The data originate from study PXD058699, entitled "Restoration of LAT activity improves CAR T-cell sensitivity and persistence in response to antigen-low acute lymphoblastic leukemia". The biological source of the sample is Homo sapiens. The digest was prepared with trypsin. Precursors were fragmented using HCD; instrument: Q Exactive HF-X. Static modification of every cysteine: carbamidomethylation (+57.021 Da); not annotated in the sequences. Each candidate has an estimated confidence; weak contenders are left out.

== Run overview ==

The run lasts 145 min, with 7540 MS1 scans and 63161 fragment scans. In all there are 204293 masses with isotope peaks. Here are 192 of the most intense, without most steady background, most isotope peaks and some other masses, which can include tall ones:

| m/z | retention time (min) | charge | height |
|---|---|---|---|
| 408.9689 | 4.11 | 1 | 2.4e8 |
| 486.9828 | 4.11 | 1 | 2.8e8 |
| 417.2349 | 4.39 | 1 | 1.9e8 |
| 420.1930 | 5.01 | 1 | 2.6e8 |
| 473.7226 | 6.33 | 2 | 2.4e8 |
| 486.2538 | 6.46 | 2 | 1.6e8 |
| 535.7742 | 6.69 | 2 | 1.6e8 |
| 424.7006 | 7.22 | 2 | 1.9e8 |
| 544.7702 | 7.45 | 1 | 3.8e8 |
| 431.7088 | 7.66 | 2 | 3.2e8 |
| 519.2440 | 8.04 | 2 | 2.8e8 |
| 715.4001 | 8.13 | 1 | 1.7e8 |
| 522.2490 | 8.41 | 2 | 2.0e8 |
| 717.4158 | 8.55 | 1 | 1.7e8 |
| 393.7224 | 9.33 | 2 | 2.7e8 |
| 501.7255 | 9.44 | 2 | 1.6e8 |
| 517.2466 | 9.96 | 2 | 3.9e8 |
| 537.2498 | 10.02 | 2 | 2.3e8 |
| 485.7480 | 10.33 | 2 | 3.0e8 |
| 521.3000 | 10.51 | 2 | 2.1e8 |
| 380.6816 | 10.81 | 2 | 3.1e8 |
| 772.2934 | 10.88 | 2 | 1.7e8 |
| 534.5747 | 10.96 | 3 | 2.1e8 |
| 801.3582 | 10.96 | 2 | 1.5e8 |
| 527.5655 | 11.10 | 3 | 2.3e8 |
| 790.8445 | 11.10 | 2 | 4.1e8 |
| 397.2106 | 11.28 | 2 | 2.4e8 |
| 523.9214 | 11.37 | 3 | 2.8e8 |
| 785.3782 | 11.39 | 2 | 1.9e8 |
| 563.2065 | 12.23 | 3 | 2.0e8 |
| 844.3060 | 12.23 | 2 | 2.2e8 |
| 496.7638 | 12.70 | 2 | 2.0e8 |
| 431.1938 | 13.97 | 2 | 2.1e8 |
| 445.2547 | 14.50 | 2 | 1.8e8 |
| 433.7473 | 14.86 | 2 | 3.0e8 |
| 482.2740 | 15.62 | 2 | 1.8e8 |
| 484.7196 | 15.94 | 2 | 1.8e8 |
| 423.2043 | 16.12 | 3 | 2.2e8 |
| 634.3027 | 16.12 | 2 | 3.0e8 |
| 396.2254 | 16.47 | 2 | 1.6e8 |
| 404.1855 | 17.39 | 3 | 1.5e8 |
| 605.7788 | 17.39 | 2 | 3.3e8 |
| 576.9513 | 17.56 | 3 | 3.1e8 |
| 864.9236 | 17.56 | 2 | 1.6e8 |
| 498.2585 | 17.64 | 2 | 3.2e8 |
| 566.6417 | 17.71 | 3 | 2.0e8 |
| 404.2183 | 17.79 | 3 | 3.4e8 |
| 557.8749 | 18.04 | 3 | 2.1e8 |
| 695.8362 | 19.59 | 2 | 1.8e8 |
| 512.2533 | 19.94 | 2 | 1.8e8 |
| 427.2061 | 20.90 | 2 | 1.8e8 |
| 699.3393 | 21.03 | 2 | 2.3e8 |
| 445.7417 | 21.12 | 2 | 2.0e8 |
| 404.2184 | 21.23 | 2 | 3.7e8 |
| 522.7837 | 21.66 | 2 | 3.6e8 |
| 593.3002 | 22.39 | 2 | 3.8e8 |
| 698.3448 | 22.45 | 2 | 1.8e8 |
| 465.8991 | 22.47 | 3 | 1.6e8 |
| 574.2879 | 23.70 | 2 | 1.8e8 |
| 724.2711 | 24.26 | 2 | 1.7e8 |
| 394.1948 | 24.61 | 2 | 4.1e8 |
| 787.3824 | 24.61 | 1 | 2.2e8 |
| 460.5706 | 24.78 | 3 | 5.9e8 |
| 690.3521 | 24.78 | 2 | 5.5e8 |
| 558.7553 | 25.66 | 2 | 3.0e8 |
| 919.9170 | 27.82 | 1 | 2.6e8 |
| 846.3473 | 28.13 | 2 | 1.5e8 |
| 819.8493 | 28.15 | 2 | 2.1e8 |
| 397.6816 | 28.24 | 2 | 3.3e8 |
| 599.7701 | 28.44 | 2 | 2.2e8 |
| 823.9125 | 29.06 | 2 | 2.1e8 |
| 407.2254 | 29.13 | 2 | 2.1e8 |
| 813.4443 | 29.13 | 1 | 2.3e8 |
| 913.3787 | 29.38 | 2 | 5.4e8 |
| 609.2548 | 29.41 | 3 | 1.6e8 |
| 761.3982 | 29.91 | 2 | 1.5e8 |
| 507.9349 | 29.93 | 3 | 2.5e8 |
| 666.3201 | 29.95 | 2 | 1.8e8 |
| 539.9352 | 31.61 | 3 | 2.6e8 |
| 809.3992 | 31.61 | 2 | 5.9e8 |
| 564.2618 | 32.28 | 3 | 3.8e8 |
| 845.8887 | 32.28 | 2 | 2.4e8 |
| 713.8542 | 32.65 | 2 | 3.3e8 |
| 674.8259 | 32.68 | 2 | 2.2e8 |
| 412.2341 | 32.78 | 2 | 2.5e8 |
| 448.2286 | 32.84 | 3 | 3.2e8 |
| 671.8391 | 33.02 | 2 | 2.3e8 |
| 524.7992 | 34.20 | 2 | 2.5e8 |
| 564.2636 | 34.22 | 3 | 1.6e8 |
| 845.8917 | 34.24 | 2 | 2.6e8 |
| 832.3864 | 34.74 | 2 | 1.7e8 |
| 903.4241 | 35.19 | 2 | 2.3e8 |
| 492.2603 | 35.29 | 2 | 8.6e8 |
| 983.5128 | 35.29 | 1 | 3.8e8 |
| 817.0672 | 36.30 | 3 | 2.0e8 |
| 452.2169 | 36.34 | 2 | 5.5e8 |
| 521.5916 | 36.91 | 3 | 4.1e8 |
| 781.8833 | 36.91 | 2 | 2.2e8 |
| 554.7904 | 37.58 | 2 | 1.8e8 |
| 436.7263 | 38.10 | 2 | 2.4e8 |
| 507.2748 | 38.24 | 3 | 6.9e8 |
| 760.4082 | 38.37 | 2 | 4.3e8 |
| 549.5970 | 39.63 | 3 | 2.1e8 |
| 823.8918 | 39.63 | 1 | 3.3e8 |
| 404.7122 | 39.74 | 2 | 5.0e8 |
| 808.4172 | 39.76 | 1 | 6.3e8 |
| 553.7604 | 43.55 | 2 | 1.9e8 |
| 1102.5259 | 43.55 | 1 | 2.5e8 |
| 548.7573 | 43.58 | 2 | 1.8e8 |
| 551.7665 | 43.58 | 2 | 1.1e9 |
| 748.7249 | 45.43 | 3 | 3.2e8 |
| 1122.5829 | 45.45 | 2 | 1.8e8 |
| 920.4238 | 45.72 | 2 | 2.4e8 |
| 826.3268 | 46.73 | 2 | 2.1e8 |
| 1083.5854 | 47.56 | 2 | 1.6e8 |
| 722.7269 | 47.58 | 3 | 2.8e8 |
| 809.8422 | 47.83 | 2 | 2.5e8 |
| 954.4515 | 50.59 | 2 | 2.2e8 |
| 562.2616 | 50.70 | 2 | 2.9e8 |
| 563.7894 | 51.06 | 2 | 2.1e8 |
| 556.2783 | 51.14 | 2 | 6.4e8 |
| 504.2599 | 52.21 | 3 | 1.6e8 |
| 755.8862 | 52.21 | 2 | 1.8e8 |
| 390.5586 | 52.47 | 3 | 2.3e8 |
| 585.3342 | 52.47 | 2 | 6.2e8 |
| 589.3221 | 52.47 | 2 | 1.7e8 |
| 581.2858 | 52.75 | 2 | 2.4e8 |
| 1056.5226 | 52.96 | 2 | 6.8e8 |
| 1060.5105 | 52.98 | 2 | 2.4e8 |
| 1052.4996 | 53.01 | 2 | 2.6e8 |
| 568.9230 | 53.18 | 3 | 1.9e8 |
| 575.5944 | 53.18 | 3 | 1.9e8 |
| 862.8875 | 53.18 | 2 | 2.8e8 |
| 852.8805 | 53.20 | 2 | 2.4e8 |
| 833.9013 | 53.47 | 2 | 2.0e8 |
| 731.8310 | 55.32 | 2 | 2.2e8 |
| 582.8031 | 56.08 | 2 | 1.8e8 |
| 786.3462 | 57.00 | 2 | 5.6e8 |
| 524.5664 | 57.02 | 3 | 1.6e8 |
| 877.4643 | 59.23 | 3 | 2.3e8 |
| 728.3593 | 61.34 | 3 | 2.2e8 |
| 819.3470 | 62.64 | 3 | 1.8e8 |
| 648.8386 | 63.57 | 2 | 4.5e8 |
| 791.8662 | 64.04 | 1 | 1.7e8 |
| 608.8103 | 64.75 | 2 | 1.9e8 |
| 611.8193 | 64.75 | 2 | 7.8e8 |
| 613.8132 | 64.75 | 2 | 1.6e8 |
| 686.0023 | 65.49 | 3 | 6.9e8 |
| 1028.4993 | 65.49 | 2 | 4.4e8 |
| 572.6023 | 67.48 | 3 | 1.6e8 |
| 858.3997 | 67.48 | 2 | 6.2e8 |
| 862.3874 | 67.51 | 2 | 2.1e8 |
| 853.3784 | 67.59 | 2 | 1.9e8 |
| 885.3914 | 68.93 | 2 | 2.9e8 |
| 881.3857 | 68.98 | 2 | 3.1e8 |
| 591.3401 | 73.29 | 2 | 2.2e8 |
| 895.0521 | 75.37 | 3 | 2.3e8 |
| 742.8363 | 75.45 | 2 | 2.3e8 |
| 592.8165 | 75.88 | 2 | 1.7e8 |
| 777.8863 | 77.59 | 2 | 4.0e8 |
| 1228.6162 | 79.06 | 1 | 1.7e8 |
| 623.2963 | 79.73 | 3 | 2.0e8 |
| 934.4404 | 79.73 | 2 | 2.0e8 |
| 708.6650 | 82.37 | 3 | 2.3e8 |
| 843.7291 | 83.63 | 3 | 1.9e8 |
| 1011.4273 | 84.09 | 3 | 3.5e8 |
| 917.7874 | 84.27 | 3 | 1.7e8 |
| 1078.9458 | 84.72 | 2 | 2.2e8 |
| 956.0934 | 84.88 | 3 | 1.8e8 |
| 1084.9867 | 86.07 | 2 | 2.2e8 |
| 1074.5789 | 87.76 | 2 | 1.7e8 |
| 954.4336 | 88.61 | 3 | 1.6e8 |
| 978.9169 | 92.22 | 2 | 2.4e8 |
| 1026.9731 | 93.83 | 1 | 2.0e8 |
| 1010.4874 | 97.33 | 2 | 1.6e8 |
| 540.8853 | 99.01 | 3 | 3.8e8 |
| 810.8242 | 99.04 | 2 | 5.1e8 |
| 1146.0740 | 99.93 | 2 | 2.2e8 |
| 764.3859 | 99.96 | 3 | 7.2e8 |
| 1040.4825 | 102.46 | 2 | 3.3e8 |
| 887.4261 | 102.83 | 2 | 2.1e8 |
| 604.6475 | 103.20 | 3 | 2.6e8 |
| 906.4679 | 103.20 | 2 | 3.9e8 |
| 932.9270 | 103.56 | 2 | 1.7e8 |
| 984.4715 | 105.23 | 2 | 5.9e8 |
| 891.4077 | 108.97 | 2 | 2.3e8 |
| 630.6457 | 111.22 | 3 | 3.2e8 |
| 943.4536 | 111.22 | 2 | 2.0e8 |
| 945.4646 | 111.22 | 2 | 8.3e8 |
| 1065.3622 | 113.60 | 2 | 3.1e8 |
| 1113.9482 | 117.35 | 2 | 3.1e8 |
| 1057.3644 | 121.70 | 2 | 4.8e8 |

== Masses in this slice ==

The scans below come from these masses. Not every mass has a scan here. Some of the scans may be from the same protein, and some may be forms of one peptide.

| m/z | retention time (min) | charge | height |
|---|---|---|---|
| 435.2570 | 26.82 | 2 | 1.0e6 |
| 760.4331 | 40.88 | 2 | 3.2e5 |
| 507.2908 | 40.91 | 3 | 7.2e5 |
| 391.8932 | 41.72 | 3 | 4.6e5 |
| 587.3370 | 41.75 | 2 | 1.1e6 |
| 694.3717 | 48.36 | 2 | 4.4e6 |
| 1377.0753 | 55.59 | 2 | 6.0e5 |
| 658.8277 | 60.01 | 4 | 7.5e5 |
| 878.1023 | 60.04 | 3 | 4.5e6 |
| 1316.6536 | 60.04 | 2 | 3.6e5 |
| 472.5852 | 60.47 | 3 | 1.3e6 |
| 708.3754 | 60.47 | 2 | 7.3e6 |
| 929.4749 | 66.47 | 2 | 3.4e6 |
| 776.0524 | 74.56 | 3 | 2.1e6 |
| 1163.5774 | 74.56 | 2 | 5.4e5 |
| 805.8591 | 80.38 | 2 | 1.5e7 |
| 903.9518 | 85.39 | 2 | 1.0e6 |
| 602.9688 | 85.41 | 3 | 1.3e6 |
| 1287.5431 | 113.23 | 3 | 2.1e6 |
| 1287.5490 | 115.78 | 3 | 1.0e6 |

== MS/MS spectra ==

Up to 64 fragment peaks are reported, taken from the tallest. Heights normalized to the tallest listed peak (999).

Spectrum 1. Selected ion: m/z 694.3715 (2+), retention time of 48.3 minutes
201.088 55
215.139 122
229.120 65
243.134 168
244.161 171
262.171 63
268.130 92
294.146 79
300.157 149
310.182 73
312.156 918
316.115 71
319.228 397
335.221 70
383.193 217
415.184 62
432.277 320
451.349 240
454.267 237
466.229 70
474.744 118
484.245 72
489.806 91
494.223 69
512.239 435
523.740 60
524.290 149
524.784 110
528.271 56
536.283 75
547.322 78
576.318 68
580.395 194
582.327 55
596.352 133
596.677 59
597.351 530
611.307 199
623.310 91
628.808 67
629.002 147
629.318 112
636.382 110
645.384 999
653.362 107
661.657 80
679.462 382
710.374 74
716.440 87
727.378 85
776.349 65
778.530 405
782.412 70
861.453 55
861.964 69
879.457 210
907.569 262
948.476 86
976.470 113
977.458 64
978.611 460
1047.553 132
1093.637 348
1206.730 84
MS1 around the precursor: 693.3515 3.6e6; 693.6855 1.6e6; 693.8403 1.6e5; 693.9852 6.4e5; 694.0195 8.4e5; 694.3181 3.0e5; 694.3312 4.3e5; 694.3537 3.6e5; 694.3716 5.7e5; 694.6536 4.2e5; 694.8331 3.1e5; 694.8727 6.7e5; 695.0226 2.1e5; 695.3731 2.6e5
Proposed sequence: T(ph)LDAEVVEK(+4)PAK(+4)
P(correct): 99%
From: Negative elongation factor A (NELFA, Q9H3P2)
Labelled peaks: {"p-H3PO4^2+": 645.384, "b3-H3PO4": 312.156, "y9": 978.611, "b5-H3PO4": 512.239, "y7": 778.530, "y3": 319.228, "y6": 679.462, "y10": 1093.637, "y8": 907.569, "y4": 451.349, "b4-H3PO4": 383.193, "b6-H3PO4": 611.307, "y5": 580.395, "internal EK(+4)-H2O": 244.161, "internal LDA": 300.157, "y9^2+": 489.806, "y11": 1206.730, "y10^2+": 547.322, "b7-H3PO4": 710.374, "internal DAE": 316.115, "internal LD": 229.120, "internal EK(+4)": 262.171, "internal DAEV": 415.184, "internal AE": 201.088}

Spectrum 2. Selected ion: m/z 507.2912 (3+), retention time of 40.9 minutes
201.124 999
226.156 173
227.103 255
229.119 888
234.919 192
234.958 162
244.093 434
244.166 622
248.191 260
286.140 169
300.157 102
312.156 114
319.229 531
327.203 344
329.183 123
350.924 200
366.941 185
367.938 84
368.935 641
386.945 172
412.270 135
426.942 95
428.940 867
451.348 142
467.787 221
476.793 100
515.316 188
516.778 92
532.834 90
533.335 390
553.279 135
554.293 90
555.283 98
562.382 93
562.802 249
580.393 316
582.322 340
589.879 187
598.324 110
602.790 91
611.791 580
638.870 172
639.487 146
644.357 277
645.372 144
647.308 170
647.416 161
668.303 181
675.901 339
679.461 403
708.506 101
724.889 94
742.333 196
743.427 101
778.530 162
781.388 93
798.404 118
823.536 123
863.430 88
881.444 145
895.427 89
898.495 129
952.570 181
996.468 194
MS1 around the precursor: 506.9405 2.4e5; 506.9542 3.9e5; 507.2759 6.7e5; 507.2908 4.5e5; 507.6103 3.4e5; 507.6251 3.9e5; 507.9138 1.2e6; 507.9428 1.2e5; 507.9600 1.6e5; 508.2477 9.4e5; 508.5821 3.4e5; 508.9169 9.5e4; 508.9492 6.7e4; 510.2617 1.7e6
Compared with scan 1, this peptide measures about 132.12 Da heavier. Recurring here: that scan's y3, y4, y5, y6 and y7.
Proposed sequence: K(+4)T(ph)LDAEVVEK(+4)PAK(+4)
P(correct): 99%
From: Negative elongation factor A (NELFA, Q9H3P2)
Labelled peaks: {"y3": 319.229, "y6": 679.461, "y5": 580.393, "b6-H3PO4": 644.357, "b6": 742.333, "b5-H3PO4": 515.316, "y7": 778.530, "y4": 451.348, "b7-H3PO4": 743.427, "y5-H2O": 562.382}

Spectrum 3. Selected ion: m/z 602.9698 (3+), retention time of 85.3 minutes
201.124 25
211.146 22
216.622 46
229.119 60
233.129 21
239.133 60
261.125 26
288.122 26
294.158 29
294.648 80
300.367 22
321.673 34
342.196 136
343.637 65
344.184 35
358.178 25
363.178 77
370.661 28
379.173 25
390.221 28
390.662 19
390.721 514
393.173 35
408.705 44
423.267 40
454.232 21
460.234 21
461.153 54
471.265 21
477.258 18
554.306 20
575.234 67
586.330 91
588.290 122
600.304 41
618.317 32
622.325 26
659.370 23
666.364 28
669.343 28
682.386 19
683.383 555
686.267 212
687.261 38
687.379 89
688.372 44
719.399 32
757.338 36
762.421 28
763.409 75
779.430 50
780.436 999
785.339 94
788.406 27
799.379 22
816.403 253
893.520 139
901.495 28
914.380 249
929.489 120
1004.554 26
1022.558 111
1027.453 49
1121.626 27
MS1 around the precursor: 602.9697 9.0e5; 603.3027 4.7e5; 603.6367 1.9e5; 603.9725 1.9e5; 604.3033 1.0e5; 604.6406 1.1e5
Proposed sequence: GHVS(ph)PQVELPPYLER(+6)
P(correct): 99%
From: WD and tetratricopeptide repeats protein 1 (WDTC1, Q8N5D0)
Labelled peaks: {"y6": 780.436, "y5": 683.383, "y6^2+": 390.721, "b8-H3PO4": 816.403, "b8": 914.380, "b6": 686.267, "y7": 893.520, "y5^2+": 342.196, "b6-H3PO4": 588.290, "b9-H3PO4": 929.489, "y8": 1022.558, "b7": 785.339, "y4": 586.330, "b6-H3PO4^2+": 294.648, "b4-H3PO4": 363.178, "y6-NH3": 763.409, "b6^2+": 343.637, "internal VE": 229.119, "b4": 461.153, "b9": 1027.453, "b8-H3PO4^2+": 408.705, "internal PPYLE": 600.304, "y3": 423.267, "a7": 757.338, "b7-H3PO4^2+": 344.184, "b7^2+": 393.173, "b3": 294.158, "y6-H2O": 762.421, "y9": 1121.626, "y8-H2O": 1004.554, "internal PY": 261.125, "internal PPY": 358.178, "internal VE-CO": 201.124, "internal LP": 211.146, "b5-H3PO4": 460.234, "internal PY-CO": 233.129, "internal PQVE": 454.232, "internal LPPY": 471.265}

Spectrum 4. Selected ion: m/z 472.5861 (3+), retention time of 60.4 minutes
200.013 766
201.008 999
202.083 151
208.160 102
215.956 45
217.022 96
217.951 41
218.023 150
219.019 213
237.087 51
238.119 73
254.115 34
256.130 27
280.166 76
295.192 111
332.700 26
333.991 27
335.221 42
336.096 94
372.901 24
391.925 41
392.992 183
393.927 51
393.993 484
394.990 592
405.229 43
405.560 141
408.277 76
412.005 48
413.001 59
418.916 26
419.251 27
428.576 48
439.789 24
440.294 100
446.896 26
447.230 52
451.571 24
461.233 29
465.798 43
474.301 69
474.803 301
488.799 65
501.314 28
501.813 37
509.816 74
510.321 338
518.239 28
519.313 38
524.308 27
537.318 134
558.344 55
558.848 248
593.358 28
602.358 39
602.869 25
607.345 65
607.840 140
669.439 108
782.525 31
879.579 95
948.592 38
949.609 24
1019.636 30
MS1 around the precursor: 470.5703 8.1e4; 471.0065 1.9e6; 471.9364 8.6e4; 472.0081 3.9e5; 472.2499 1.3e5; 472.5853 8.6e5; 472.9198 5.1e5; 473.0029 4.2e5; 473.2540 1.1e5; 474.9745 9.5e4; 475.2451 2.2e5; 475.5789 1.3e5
Proposed sequence: NSPAS(ph)PLK(+4)ELSGK(+4)
P(correct): 99%
From: A-kinase anchor protein 10, mitochondrial (AKAP10, O43572)
Labelled peaks: {"y10-H3PO4^2+": 510.321, "y9-H3PO4^2+": 474.803, "y11-H3PO4^2+": 558.848, "b2": 202.083, "y11^3+": 405.560, "y11^2+": 607.840, "y5": 537.318, "y3": 295.192, "y6": 669.439, "y2": 208.160, "y8^2+": 440.294, "y8": 879.579, "internal PAS(ph)": 336.096, "y4": 408.277, "internal SPA-H2O": 238.119, "y6^2+": 335.221, "y5-H2O": 519.313, "y9-H3PO4": 948.592, "y7": 782.525, "y10-H3PO4": 1019.636, "internal SPA": 256.130}

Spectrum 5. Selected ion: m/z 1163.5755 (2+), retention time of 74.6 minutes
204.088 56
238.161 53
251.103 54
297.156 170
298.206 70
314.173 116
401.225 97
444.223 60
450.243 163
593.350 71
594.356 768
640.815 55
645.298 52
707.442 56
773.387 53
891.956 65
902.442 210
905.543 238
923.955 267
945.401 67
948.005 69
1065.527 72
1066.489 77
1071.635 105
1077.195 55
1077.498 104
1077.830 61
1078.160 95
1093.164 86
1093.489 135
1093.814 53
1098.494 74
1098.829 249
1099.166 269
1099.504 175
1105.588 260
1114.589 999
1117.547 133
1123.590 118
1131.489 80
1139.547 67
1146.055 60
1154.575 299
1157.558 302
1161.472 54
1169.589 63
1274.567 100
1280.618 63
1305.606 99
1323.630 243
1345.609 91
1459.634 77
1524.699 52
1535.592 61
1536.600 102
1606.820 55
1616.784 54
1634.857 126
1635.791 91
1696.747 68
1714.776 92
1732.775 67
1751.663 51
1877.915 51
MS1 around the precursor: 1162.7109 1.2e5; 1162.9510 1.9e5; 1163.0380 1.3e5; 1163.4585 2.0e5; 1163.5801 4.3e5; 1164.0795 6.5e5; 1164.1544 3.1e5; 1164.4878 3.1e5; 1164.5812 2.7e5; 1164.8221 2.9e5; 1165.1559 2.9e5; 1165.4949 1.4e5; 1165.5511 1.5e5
Proposed sequence: EASR(+6)PPEEPSAPS(ph)PTLPAQFK(+4)
P(correct): 90%
From: Negative elongation factor A (NELFA, Q9H3P2)
Labelled peaks: {"p-H3PO4^2+": 1114.589, "y5": 594.356, "b11": 1157.558, "p-H2O^2+": 1154.575, "b13-H3PO4": 1323.630, "y8": 905.543, "b8": 902.442, "internal PAQ": 297.156, "b4": 450.243, "y10-H3PO4": 1071.635, "b16-H2O": 1714.776, "y2": 298.206, "b16": 1732.775, "b11-H2O": 1139.547, "y10": 1169.589, "internal PAQF": 444.223, "y6": 707.442, "b7": 773.387}

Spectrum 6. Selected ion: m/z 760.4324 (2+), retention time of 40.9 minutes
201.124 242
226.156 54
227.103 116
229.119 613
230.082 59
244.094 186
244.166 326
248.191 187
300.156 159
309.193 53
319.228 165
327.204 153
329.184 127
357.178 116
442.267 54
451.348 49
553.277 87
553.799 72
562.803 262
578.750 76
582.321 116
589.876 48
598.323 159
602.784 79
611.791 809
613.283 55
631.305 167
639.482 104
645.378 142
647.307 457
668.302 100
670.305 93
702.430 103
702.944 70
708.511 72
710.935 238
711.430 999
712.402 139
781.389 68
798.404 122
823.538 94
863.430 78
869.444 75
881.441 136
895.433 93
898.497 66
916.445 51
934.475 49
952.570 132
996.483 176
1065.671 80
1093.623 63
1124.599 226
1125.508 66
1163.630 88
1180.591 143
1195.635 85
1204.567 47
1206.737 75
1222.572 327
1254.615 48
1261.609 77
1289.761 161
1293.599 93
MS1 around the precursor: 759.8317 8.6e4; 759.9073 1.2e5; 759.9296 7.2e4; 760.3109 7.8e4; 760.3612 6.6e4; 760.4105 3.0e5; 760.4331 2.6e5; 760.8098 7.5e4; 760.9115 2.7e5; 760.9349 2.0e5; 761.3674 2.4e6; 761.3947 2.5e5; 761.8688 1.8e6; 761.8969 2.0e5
Compared with scan 1, the neutral mass is about 132.12 Da heavier. Recurring here: scan 1's y3, y4, y10 and y11.
Proposed sequence: K(+4)T(ph)LDAEVVEK(+4)PAK(+4)
P(correct): 60%
Alternatives: something else 40%
From: Negative elongation factor A (NELFA, Q9H3P2), if the peptide is right
Labelled peaks: {"p-H3PO4^2+": 711.430, "y3": 319.228, "y12-H3PO4": 1289.761, "y12-H3PO4^2+": 645.378, "y11": 1206.737, "y10": 1093.623, "b5": 613.283, "y4": 451.348}

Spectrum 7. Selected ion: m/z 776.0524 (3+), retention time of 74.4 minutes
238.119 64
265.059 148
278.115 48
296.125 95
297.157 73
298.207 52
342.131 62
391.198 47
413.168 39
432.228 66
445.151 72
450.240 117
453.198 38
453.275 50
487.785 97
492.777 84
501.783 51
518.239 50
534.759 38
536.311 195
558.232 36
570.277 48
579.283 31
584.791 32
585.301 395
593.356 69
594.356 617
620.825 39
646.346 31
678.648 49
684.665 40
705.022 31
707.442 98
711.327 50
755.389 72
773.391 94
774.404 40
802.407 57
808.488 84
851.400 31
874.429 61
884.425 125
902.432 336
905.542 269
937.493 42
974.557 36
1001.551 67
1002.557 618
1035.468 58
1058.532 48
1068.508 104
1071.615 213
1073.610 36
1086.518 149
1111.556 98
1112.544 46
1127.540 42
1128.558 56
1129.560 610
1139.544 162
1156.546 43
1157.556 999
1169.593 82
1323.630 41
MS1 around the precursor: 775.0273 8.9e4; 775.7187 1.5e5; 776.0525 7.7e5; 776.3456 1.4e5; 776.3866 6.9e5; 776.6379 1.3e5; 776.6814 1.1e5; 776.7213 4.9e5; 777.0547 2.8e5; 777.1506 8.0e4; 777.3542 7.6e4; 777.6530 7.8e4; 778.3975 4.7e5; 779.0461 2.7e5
Same neutral mass as scan 5, in a different charge state and at about the same time. Shared peaks include that scan's b7, b8, b11, y2, y5, y6, y8 and y10.
Proposed sequence: EASR(+6)PPEEPSAPS(ph)PTLPAQFK(+4)
P(correct): 99%
From: Negative elongation factor A (NELFA, Q9H3P2)
Labelled peaks: {"b11": 1157.556, "y5": 594.356, "a11": 1129.560, "y10^2+": 585.301, "b8": 902.432, "y8": 905.542, "y10-H3PO4": 1071.615, "y10-H3PO4^2+": 536.311, "b11-H2O": 1139.544, "b10": 1086.518, "internal PS(ph)": 265.059, "b8-H2O": 884.425, "b4": 450.240, "b10-H2O": 1068.508, "y6": 707.442, "y9-H3PO4^2+": 487.785, "b7": 773.391, "y7": 808.488, "y10": 1169.593, "internal PAQ": 297.157, "b4-H2O": 432.228, "y2": 298.207, "y8^2+": 453.275, "b11-H2O^2+": 570.277, "b13-H3PO4": 1323.630, "y11^2+": 620.825, "internal PPEE": 453.198, "b10-H2O^2+": 534.759, "y9-H3PO4": 974.557, "b11^2+": 579.283}

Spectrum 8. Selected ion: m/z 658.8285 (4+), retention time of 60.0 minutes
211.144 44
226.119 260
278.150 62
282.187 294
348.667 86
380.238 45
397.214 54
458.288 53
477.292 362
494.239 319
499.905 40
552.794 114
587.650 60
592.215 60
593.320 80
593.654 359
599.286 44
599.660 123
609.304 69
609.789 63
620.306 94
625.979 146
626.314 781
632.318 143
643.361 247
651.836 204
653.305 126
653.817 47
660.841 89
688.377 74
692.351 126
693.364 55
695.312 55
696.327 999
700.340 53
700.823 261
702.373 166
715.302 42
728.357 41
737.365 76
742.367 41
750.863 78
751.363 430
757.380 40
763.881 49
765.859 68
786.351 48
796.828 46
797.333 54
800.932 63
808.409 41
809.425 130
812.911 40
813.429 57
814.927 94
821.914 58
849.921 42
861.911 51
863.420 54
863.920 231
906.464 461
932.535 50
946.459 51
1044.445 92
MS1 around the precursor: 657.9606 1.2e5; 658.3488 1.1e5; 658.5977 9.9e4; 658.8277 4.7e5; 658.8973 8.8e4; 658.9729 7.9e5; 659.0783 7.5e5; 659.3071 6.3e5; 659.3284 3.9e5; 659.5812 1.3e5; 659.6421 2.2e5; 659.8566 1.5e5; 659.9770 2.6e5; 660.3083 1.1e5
Proposed sequence: R(+6)VS(ph)EVEEEK(+4)EPVPQPLPSDDTR(+6)
P(correct): 90%
From: U4/U6.U5 tri-snRNP-associated protein 1 (SART1, O43290)
Labelled peaks: {"y6": 696.327, "y8": 906.464, "b12^2+": 751.363, "y2": 282.187, "internal PQ": 226.119, "b14^2+": 863.920, "b12-H3PO4^2+": 702.373, "y18^3+": 692.351, "b10^2+": 653.305, "b14-H3PO4^2+": 814.927, "b8": 1044.445, "y6^2+": 348.667, "b6-H3PO4": 688.377, "y3": 397.214, "internal K(+4)EPV": 458.288, "b8-H3PO4": 946.459, "b6": 786.351, "internal PL": 211.144}

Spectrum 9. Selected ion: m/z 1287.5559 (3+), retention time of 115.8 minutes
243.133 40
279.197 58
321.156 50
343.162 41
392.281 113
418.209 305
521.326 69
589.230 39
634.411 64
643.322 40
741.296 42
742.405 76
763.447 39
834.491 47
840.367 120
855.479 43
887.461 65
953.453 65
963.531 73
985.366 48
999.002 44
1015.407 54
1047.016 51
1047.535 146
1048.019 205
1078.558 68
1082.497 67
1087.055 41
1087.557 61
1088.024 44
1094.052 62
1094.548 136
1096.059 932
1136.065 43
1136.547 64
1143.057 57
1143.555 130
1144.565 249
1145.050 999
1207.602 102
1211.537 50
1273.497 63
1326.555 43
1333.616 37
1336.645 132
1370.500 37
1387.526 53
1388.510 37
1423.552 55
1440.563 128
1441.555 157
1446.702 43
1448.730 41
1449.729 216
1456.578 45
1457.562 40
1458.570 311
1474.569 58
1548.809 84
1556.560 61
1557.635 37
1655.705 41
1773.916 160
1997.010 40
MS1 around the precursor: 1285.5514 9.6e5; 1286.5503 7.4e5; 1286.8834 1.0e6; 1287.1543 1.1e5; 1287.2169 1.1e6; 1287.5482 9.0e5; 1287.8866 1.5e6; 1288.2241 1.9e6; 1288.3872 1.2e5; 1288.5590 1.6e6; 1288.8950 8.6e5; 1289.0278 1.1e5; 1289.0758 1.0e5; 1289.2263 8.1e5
Proposed sequence: VENM(ox)DIS(ph)DEEEGGAPPPGS(ph)PQVLEEDEAELELQK(+4)
P(correct): 90%
From: U4/U6.U5 tri-snRNP-associated protein 1 (SART1, O43290)
Labelled peaks: {"y20^2+": 1145.050, "y20-H3PO4^2+": 1096.059, "y12": 1449.729, "y15": 1773.916, "y19-H3PO4^2+": 1047.535, "y11": 1336.645, "y3": 392.281, "y10": 1207.602, "y13": 1548.809, "y8": 963.531, "y4": 521.326, "y9": 1078.558, "y15^2+": 887.461, "y5": 634.411, "y20-NH3^2+": 1136.547, "b14-H3PO4": 1474.569, "y2": 279.197, "y7": 834.491, "y18-H3PO4^2+": 999.002, "b3": 343.162, "internal LE": 243.133, "y18-H3PO4": 1997.010, "y6": 763.447}

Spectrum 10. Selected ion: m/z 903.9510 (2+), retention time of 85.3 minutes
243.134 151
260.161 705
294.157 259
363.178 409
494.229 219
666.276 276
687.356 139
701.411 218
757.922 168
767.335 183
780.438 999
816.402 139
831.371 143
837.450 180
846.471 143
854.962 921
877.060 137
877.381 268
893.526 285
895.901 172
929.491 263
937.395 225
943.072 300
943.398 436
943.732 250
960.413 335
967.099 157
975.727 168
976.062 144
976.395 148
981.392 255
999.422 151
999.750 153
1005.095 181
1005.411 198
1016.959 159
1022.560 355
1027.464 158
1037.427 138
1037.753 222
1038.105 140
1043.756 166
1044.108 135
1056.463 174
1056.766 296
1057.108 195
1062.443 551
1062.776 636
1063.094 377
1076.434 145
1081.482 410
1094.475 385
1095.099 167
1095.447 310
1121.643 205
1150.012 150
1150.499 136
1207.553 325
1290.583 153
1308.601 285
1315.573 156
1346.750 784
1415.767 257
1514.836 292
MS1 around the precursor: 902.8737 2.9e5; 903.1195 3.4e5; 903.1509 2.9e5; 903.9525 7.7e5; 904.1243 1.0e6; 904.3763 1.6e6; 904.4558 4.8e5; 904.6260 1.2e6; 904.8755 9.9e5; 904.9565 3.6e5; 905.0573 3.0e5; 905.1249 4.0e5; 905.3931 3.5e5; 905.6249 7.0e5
The same neutral mass as scan 3, at another charge and at about the same time. Recurring here: that scan's b3, b9, y6, y7, y8 and y9.
Proposed sequence: GHVS(ph)PQVELPPYLER(+6)
P(correct): 99%
From: WD and tetratricopeptide repeats protein 1 (WDTC1, Q8N5D0)
Labelled peaks: {"y6": 780.438, "p-H3PO4^2+": 854.962, "y11": 1346.750, "b4-H3PO4": 363.178, "y8": 1022.560, "y13-H3PO4": 1514.836, "y7": 893.526, "b9-H3PO4": 929.491, "b3": 294.157, "y12-H3PO4": 1415.767, "y9": 1121.643, "b7-H2O": 767.335, "y13-H3PO4^2+": 757.922, "b9": 1027.464, "b8-H3PO4": 816.402, "b7-H3PO4": 687.356}

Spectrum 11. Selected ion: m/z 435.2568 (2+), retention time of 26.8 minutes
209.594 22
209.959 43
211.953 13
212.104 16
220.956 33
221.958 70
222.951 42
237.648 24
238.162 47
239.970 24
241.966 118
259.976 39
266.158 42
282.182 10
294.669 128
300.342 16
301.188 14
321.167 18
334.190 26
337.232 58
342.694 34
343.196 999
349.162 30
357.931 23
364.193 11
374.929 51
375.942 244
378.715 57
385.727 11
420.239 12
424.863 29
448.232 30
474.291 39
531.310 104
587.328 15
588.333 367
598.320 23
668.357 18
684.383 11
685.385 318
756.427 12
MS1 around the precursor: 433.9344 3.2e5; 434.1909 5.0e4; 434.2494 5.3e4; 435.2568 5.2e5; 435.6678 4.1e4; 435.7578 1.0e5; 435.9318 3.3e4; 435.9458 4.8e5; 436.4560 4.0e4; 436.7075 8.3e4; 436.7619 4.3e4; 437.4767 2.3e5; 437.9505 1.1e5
Proposed sequence: LAPGGHVGR(+6)
P(correct): 99%
From: Large ribosomal subunit protein uL4 (RPL4, P36578)
Labelled peaks: {"y7^2+": 343.196, "y6": 588.333, "y7": 685.385, "y6^2+": 294.669, "y5": 531.310, "y3": 337.232, "y8^2+": 378.715, "y2": 238.162, "y5^2+": 266.158, "y4": 474.291, "internal PGGH": 349.162, "internal PGGHV": 448.232, "y4^2+": 237.648, "y7-NH3": 668.357, "internal PGG": 212.104, "y8": 756.427, "b3": 282.182}

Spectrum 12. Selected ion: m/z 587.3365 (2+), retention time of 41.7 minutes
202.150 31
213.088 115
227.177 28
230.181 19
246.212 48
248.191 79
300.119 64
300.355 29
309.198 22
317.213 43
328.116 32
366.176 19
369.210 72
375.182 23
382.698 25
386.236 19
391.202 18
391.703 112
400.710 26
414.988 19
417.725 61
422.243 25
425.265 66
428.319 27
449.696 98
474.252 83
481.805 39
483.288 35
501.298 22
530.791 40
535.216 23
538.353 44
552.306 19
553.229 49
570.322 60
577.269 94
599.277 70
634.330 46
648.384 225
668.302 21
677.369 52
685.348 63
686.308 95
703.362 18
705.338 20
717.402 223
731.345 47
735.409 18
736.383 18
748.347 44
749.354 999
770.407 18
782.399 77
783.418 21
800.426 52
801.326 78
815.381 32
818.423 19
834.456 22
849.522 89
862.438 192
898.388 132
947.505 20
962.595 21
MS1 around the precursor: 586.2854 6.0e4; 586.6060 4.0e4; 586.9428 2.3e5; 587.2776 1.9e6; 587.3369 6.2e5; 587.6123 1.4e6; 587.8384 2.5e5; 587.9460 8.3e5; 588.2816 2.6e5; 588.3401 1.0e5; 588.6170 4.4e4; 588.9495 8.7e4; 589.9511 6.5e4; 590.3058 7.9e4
Proposed sequence: ILK(+4)S(ph)PEIQR(+6)
P(correct): 99%
From: Large ribosomal subunit protein uL4 (RPL4, P36578)
Labelled peaks: {"y5": 648.384, "y6-H3PO4": 717.402, "y7-H3PO4": 849.522, "y7^2+": 474.252, "y7-H3PO4^2+": 425.265, "p-H3PO4^2+": 538.353, "y8^2+": 530.791, "y8-H3PO4^2+": 481.805, "y6": 815.381, "b2": 227.177, "b4-H3PO4": 428.319, "y2": 309.198, "y8-H3PO4": 962.595, "y7": 947.505}

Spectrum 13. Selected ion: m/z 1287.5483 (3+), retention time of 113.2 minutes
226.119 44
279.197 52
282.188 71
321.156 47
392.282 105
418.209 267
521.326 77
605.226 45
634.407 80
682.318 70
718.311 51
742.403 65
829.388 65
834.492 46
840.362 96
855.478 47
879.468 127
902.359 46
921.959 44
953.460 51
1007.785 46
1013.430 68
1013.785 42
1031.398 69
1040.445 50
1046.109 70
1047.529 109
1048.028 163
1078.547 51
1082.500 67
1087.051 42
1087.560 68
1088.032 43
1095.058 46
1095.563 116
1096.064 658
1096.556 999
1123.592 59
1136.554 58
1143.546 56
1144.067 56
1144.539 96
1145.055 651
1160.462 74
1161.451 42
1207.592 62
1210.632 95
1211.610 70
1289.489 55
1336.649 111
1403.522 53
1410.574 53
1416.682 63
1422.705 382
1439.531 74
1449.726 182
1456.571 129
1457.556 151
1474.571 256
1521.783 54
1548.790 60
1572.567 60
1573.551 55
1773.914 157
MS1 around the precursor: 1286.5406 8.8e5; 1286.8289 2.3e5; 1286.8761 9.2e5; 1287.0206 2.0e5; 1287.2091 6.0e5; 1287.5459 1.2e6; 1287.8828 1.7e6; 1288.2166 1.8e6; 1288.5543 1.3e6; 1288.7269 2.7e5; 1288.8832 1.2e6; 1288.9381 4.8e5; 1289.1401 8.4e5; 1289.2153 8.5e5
Same precursor as scan 9, but 3 min earlier. Shared peaks include that scan's y7, y9, y10, y11, y12, y13, y15 and y20^2+.
Proposed sequence: VENM(ox)DIS(ph)DEEEGGAPPPGS(ph)PQVLEEDEAELELQK(+4)
P(correct): 99%
From: U4/U6.U5 tri-snRNP-associated protein 1 (SART1, O43290)
Labelled peaks: {"y20-H3PO4^2+ iso1": 1096.556, "y20-H3PO4^2+": 1096.064, "y20^2+": 1145.055, "b14-H3PO4": 1474.571, "y12": 1449.726, "y19-H3PO4^2+ iso1": 1048.028, "y15": 1773.914, "y11": 1336.649, "y19-H3PO4^2+": 1047.529, "y3": 392.282, "y5": 634.407, "y4": 521.326, "b10-H3PO4": 1160.462, "b9-H3PO4": 1031.398, "y10": 1207.592, "y13": 1548.790, "b14": 1572.567, "y20-NH3^2+": 1136.554, "b11-H3PO4": 1289.489, "b13-H3PO4": 1403.522, "y2": 279.197, "y9": 1078.547, "b6": 718.311, "y7": 834.492, "b8-H3PO4": 902.359, "b5": 605.226, "y16-H3PO4^2+": 921.959, "internal PQ": 226.119}

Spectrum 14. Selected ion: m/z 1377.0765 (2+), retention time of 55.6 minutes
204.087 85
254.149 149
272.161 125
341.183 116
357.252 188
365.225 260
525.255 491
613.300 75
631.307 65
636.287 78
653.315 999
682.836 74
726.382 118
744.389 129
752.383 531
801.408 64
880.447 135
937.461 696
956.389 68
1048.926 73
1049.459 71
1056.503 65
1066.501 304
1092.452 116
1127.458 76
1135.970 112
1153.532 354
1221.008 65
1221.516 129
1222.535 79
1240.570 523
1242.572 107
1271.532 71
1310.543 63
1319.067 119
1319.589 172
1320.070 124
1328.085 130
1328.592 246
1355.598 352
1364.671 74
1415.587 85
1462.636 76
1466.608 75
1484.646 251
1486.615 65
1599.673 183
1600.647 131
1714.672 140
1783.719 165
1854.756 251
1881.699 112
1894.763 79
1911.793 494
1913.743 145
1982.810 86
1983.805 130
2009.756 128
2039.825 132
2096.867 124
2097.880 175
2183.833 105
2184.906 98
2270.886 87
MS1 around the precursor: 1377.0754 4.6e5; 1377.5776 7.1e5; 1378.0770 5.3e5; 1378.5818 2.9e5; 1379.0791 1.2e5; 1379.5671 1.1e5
Proposed sequence: ITGLSSGGAGAS(ph)DDEDSSEGQVQCR(+6)PS
P(correct): 99%
From: WD and tetratricopeptide repeats protein 1 (WDTC1, Q8N5D0)
Labelled peaks: {"y5": 653.315, "y8": 937.461, "y6": 752.383, "y11": 1240.570, "y18-H3PO4": 1911.793, "y4": 525.255, "y10": 1153.532, "y12": 1355.598, "y9": 1066.501, "y3": 365.225, "y17-H3PO4": 1854.756, "y13": 1484.646, "p-H3PO4^2+ iso1": 1328.592, "y14": 1599.673, "y21-H3PO4 iso1": 2097.880, "y16-H3PO4": 1783.719, "b3-H2O": 254.149, "y7": 880.447, "y20-H3PO4": 2039.825, "p-H3PO4^2+": 1328.085, "y19-H3PO4 iso1": 1983.805, "b9": 744.389, "y25-H3PO4^2+ iso1": 1221.516, "y18": 2009.756, "b3": 272.161, "y21-H3PO4": 2096.867, "b9-H2O": 726.382, "y22-H3PO4^2+": 1092.452, "y16": 1881.699, "y23-H3PO4^2+": 1135.970, "y19-H3PO4": 1982.810, "b16-H3PO4": 1415.587, "y5-NH3": 636.287, "y21-H3PO4^2+": 1048.926, "y26-H3PO4^2+": 1271.532, "y18-H3PO4^2+": 956.389, "b13-H3PO4": 1056.503, "y25-H3PO4^2+": 1221.008, "b10": 801.408}

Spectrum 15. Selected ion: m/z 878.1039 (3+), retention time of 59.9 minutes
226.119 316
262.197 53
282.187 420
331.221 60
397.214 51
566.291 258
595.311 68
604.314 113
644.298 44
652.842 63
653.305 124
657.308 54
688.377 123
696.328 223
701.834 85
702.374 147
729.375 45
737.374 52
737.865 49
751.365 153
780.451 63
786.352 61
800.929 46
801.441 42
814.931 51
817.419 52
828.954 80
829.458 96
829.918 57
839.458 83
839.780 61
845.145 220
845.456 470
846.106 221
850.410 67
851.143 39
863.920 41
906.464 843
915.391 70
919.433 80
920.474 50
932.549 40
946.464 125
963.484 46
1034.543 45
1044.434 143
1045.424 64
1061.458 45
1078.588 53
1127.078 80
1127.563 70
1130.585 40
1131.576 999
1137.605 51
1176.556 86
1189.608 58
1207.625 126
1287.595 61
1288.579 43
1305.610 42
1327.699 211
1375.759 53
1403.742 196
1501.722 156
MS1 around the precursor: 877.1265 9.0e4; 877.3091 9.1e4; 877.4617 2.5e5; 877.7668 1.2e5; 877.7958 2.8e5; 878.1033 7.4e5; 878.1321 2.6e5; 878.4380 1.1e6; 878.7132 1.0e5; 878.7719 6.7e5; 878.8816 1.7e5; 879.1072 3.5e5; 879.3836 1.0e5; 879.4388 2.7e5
Same neutral mass as scan 8, in a different charge state and at about the same time. The peaks in common include that scan's b8, b10^2+, b12^2+, b14^2+, y2, y3, y6 and y8.
Proposed sequence: R(+6)VS(ph)EVEEEK(+4)EPVPQPLPSDDTR(+6)
P(correct): 99%
From: U4/U6.U5 tri-snRNP-associated protein 1 (SART1, O43290)
Labelled peaks: {"y10": 1131.576, "y8": 906.464, "y2": 282.187, "internal PQ": 226.119, "y10^2+": 566.291, "y6": 696.328, "y12": 1327.699, "b12-H3PO4": 1403.742, "b12": 1501.722, "b12^2+": 751.365, "b12-H3PO4^2+": 702.374, "b8": 1044.434, "b10-H3PO4": 1207.625, "b8-H3PO4": 946.464, "b10^2+": 653.305, "b6-H3PO4": 688.377, "b10-H3PO4^2+": 604.314, "b9": 1176.556, "b11^2+": 701.834, "b20-H3PO4^2+": 1127.078, "b7": 915.391, "b11-H3PO4^2+": 652.842, "b6": 786.352, "b10-H2O": 1287.595, "b3-H3PO4": 331.221, "b5": 657.308, "b2": 262.197, "b9-H3PO4": 1078.588, "b7-H3PO4": 817.419, "y3": 397.214, "b14-H3PO4^2+": 814.931, "b10-H2O^2+": 644.298, "b10-NH3": 1288.579, "b10": 1305.610, "b14^2+": 863.920}

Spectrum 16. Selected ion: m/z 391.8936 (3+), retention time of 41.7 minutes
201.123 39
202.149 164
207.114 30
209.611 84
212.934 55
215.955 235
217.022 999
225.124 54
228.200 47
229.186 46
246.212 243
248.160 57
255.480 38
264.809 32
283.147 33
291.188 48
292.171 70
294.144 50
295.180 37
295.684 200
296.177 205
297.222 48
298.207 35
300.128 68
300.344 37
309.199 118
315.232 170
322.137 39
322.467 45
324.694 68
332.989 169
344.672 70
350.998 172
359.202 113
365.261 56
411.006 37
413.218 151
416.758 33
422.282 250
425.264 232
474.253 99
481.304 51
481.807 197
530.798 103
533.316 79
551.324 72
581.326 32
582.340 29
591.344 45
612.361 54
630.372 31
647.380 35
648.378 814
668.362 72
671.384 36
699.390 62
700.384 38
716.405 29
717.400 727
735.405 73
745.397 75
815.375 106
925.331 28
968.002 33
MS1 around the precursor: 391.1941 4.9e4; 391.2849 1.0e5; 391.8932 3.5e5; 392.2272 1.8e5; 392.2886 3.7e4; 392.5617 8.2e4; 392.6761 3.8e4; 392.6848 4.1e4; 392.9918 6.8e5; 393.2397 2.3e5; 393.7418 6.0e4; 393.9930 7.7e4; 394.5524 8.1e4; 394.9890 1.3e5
The same neutral mass as scan 12, at another charge and at about the same time. The peaks in common include scan 12's y2, y5, y6, y7^2+ and y8^2+.
Proposed sequence: ILK(+4)S(ph)PEIQR(+6)
P(correct): 99%
From: Large ribosomal subunit protein uL4 (RPL4, P36578)
Labelled peaks: {"y5": 648.378, "y6-H3PO4": 717.400, "y3": 422.282, "internal LK(+4)": 246.212, "y7-H3PO4^2+": 425.264, "y8-H3PO4^2+": 481.807, "y2": 309.199, "y6-H3PO4^2+": 359.202, "y6": 815.375, "y8^2+": 530.798, "y7^2+": 474.253, "y4-H2O": 533.316, "y4": 551.324, "y2-NH3": 292.171, "y5^2+": 324.694, "internal K(+4)S(ph)": 300.128, "y2-H2O": 291.188, "y5-H2O": 630.372}

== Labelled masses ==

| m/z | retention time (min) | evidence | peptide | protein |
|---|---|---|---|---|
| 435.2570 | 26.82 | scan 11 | LAPGGHVGR(+6) | RPL4 |
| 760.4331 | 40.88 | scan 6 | K(+4)T(ph)LDAEVVEK(+4)PAK(+4) (uncertain) | NELFA, if the peptide is right |
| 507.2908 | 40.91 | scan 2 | K(+4)T(ph)LDAEVVEK(+4)PAK(+4) | NELFA |
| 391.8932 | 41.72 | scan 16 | ILK(+4)S(ph)PEIQR(+6) | RPL4 |
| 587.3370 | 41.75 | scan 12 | ILK(+4)S(ph)PEIQR(+6) | RPL4 |
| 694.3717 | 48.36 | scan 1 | T(ph)LDAEVVEK(+4)PAK(+4) | NELFA |
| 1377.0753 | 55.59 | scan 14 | ITGLSSGGAGAS(ph)DDEDSSEGQVQCR(+6)PS | WDTC1 |
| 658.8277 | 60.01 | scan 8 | R(+6)VS(ph)EVEEEK(+4)EPVPQPLPSDDTR(+6) | SART1 |
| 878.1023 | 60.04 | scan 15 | R(+6)VS(ph)EVEEEK(+4)EPVPQPLPSDDTR(+6) | SART1 |
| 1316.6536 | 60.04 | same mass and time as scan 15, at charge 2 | R(+6)VS(ph)EVEEEK(+4)EPVPQPLPSDDTR(+6) | SART1 |
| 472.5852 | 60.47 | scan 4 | NSPAS(ph)PLK(+4)ELSGK(+4) | AKAP10 |
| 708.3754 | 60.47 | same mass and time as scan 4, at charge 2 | NSPAS(ph)PLK(+4)ELSGK(+4) | AKAP10 |
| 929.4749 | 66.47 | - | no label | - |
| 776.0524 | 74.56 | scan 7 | EASR(+6)PPEEPSAPS(ph)PTLPAQFK(+4) | NELFA |
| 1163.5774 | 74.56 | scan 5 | EASR(+6)PPEEPSAPS(ph)PTLPAQFK(+4) | NELFA |
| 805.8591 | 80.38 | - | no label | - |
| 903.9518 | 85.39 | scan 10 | GHVS(ph)PQVELPPYLER(+6) | WDTC1 |
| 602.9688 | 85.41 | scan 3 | GHVS(ph)PQVELPPYLER(+6) | WDTC1 |
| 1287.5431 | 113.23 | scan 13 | VENM(ox)DIS(ph)DEEEGGAPPPGS(ph)PQVLEEDEAELELQK(+4) | SART1 |
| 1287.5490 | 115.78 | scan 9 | VENM(ox)DIS(ph)DEEEGGAPPPGS(ph)PQVLEEDEAELELQK(+4) | SART1 |

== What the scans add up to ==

- Scans 1, 2, 5 and 7: 3 peptides of Negative elongation factor A (NELFA, Q9H3P2). These scans cover residues 276-288 and 351-371 of its 528 residues. Scan 6 may belong here too.
- Scans 3, 10 and 14: 2 peptides of WD and tetratricopeptide repeats protein 1 (WDTC1, Q8N5D0). These scans cover residues 350-364 and 651-677 of its 677 residues.
- Scans 8, 9, 13 and 15: 2 peptides of U4/U6.U5 tri-snRNP-associated protein 1 (SART1, O43290). These scans cover residues 446-501 of its 800 residues.
- Scans 11, 12 and 16: 2 peptides of Large ribosomal subunit protein uL4 (RPL4, P36578). These scans cover residues 240-248 and 292-300 of its 427 residues.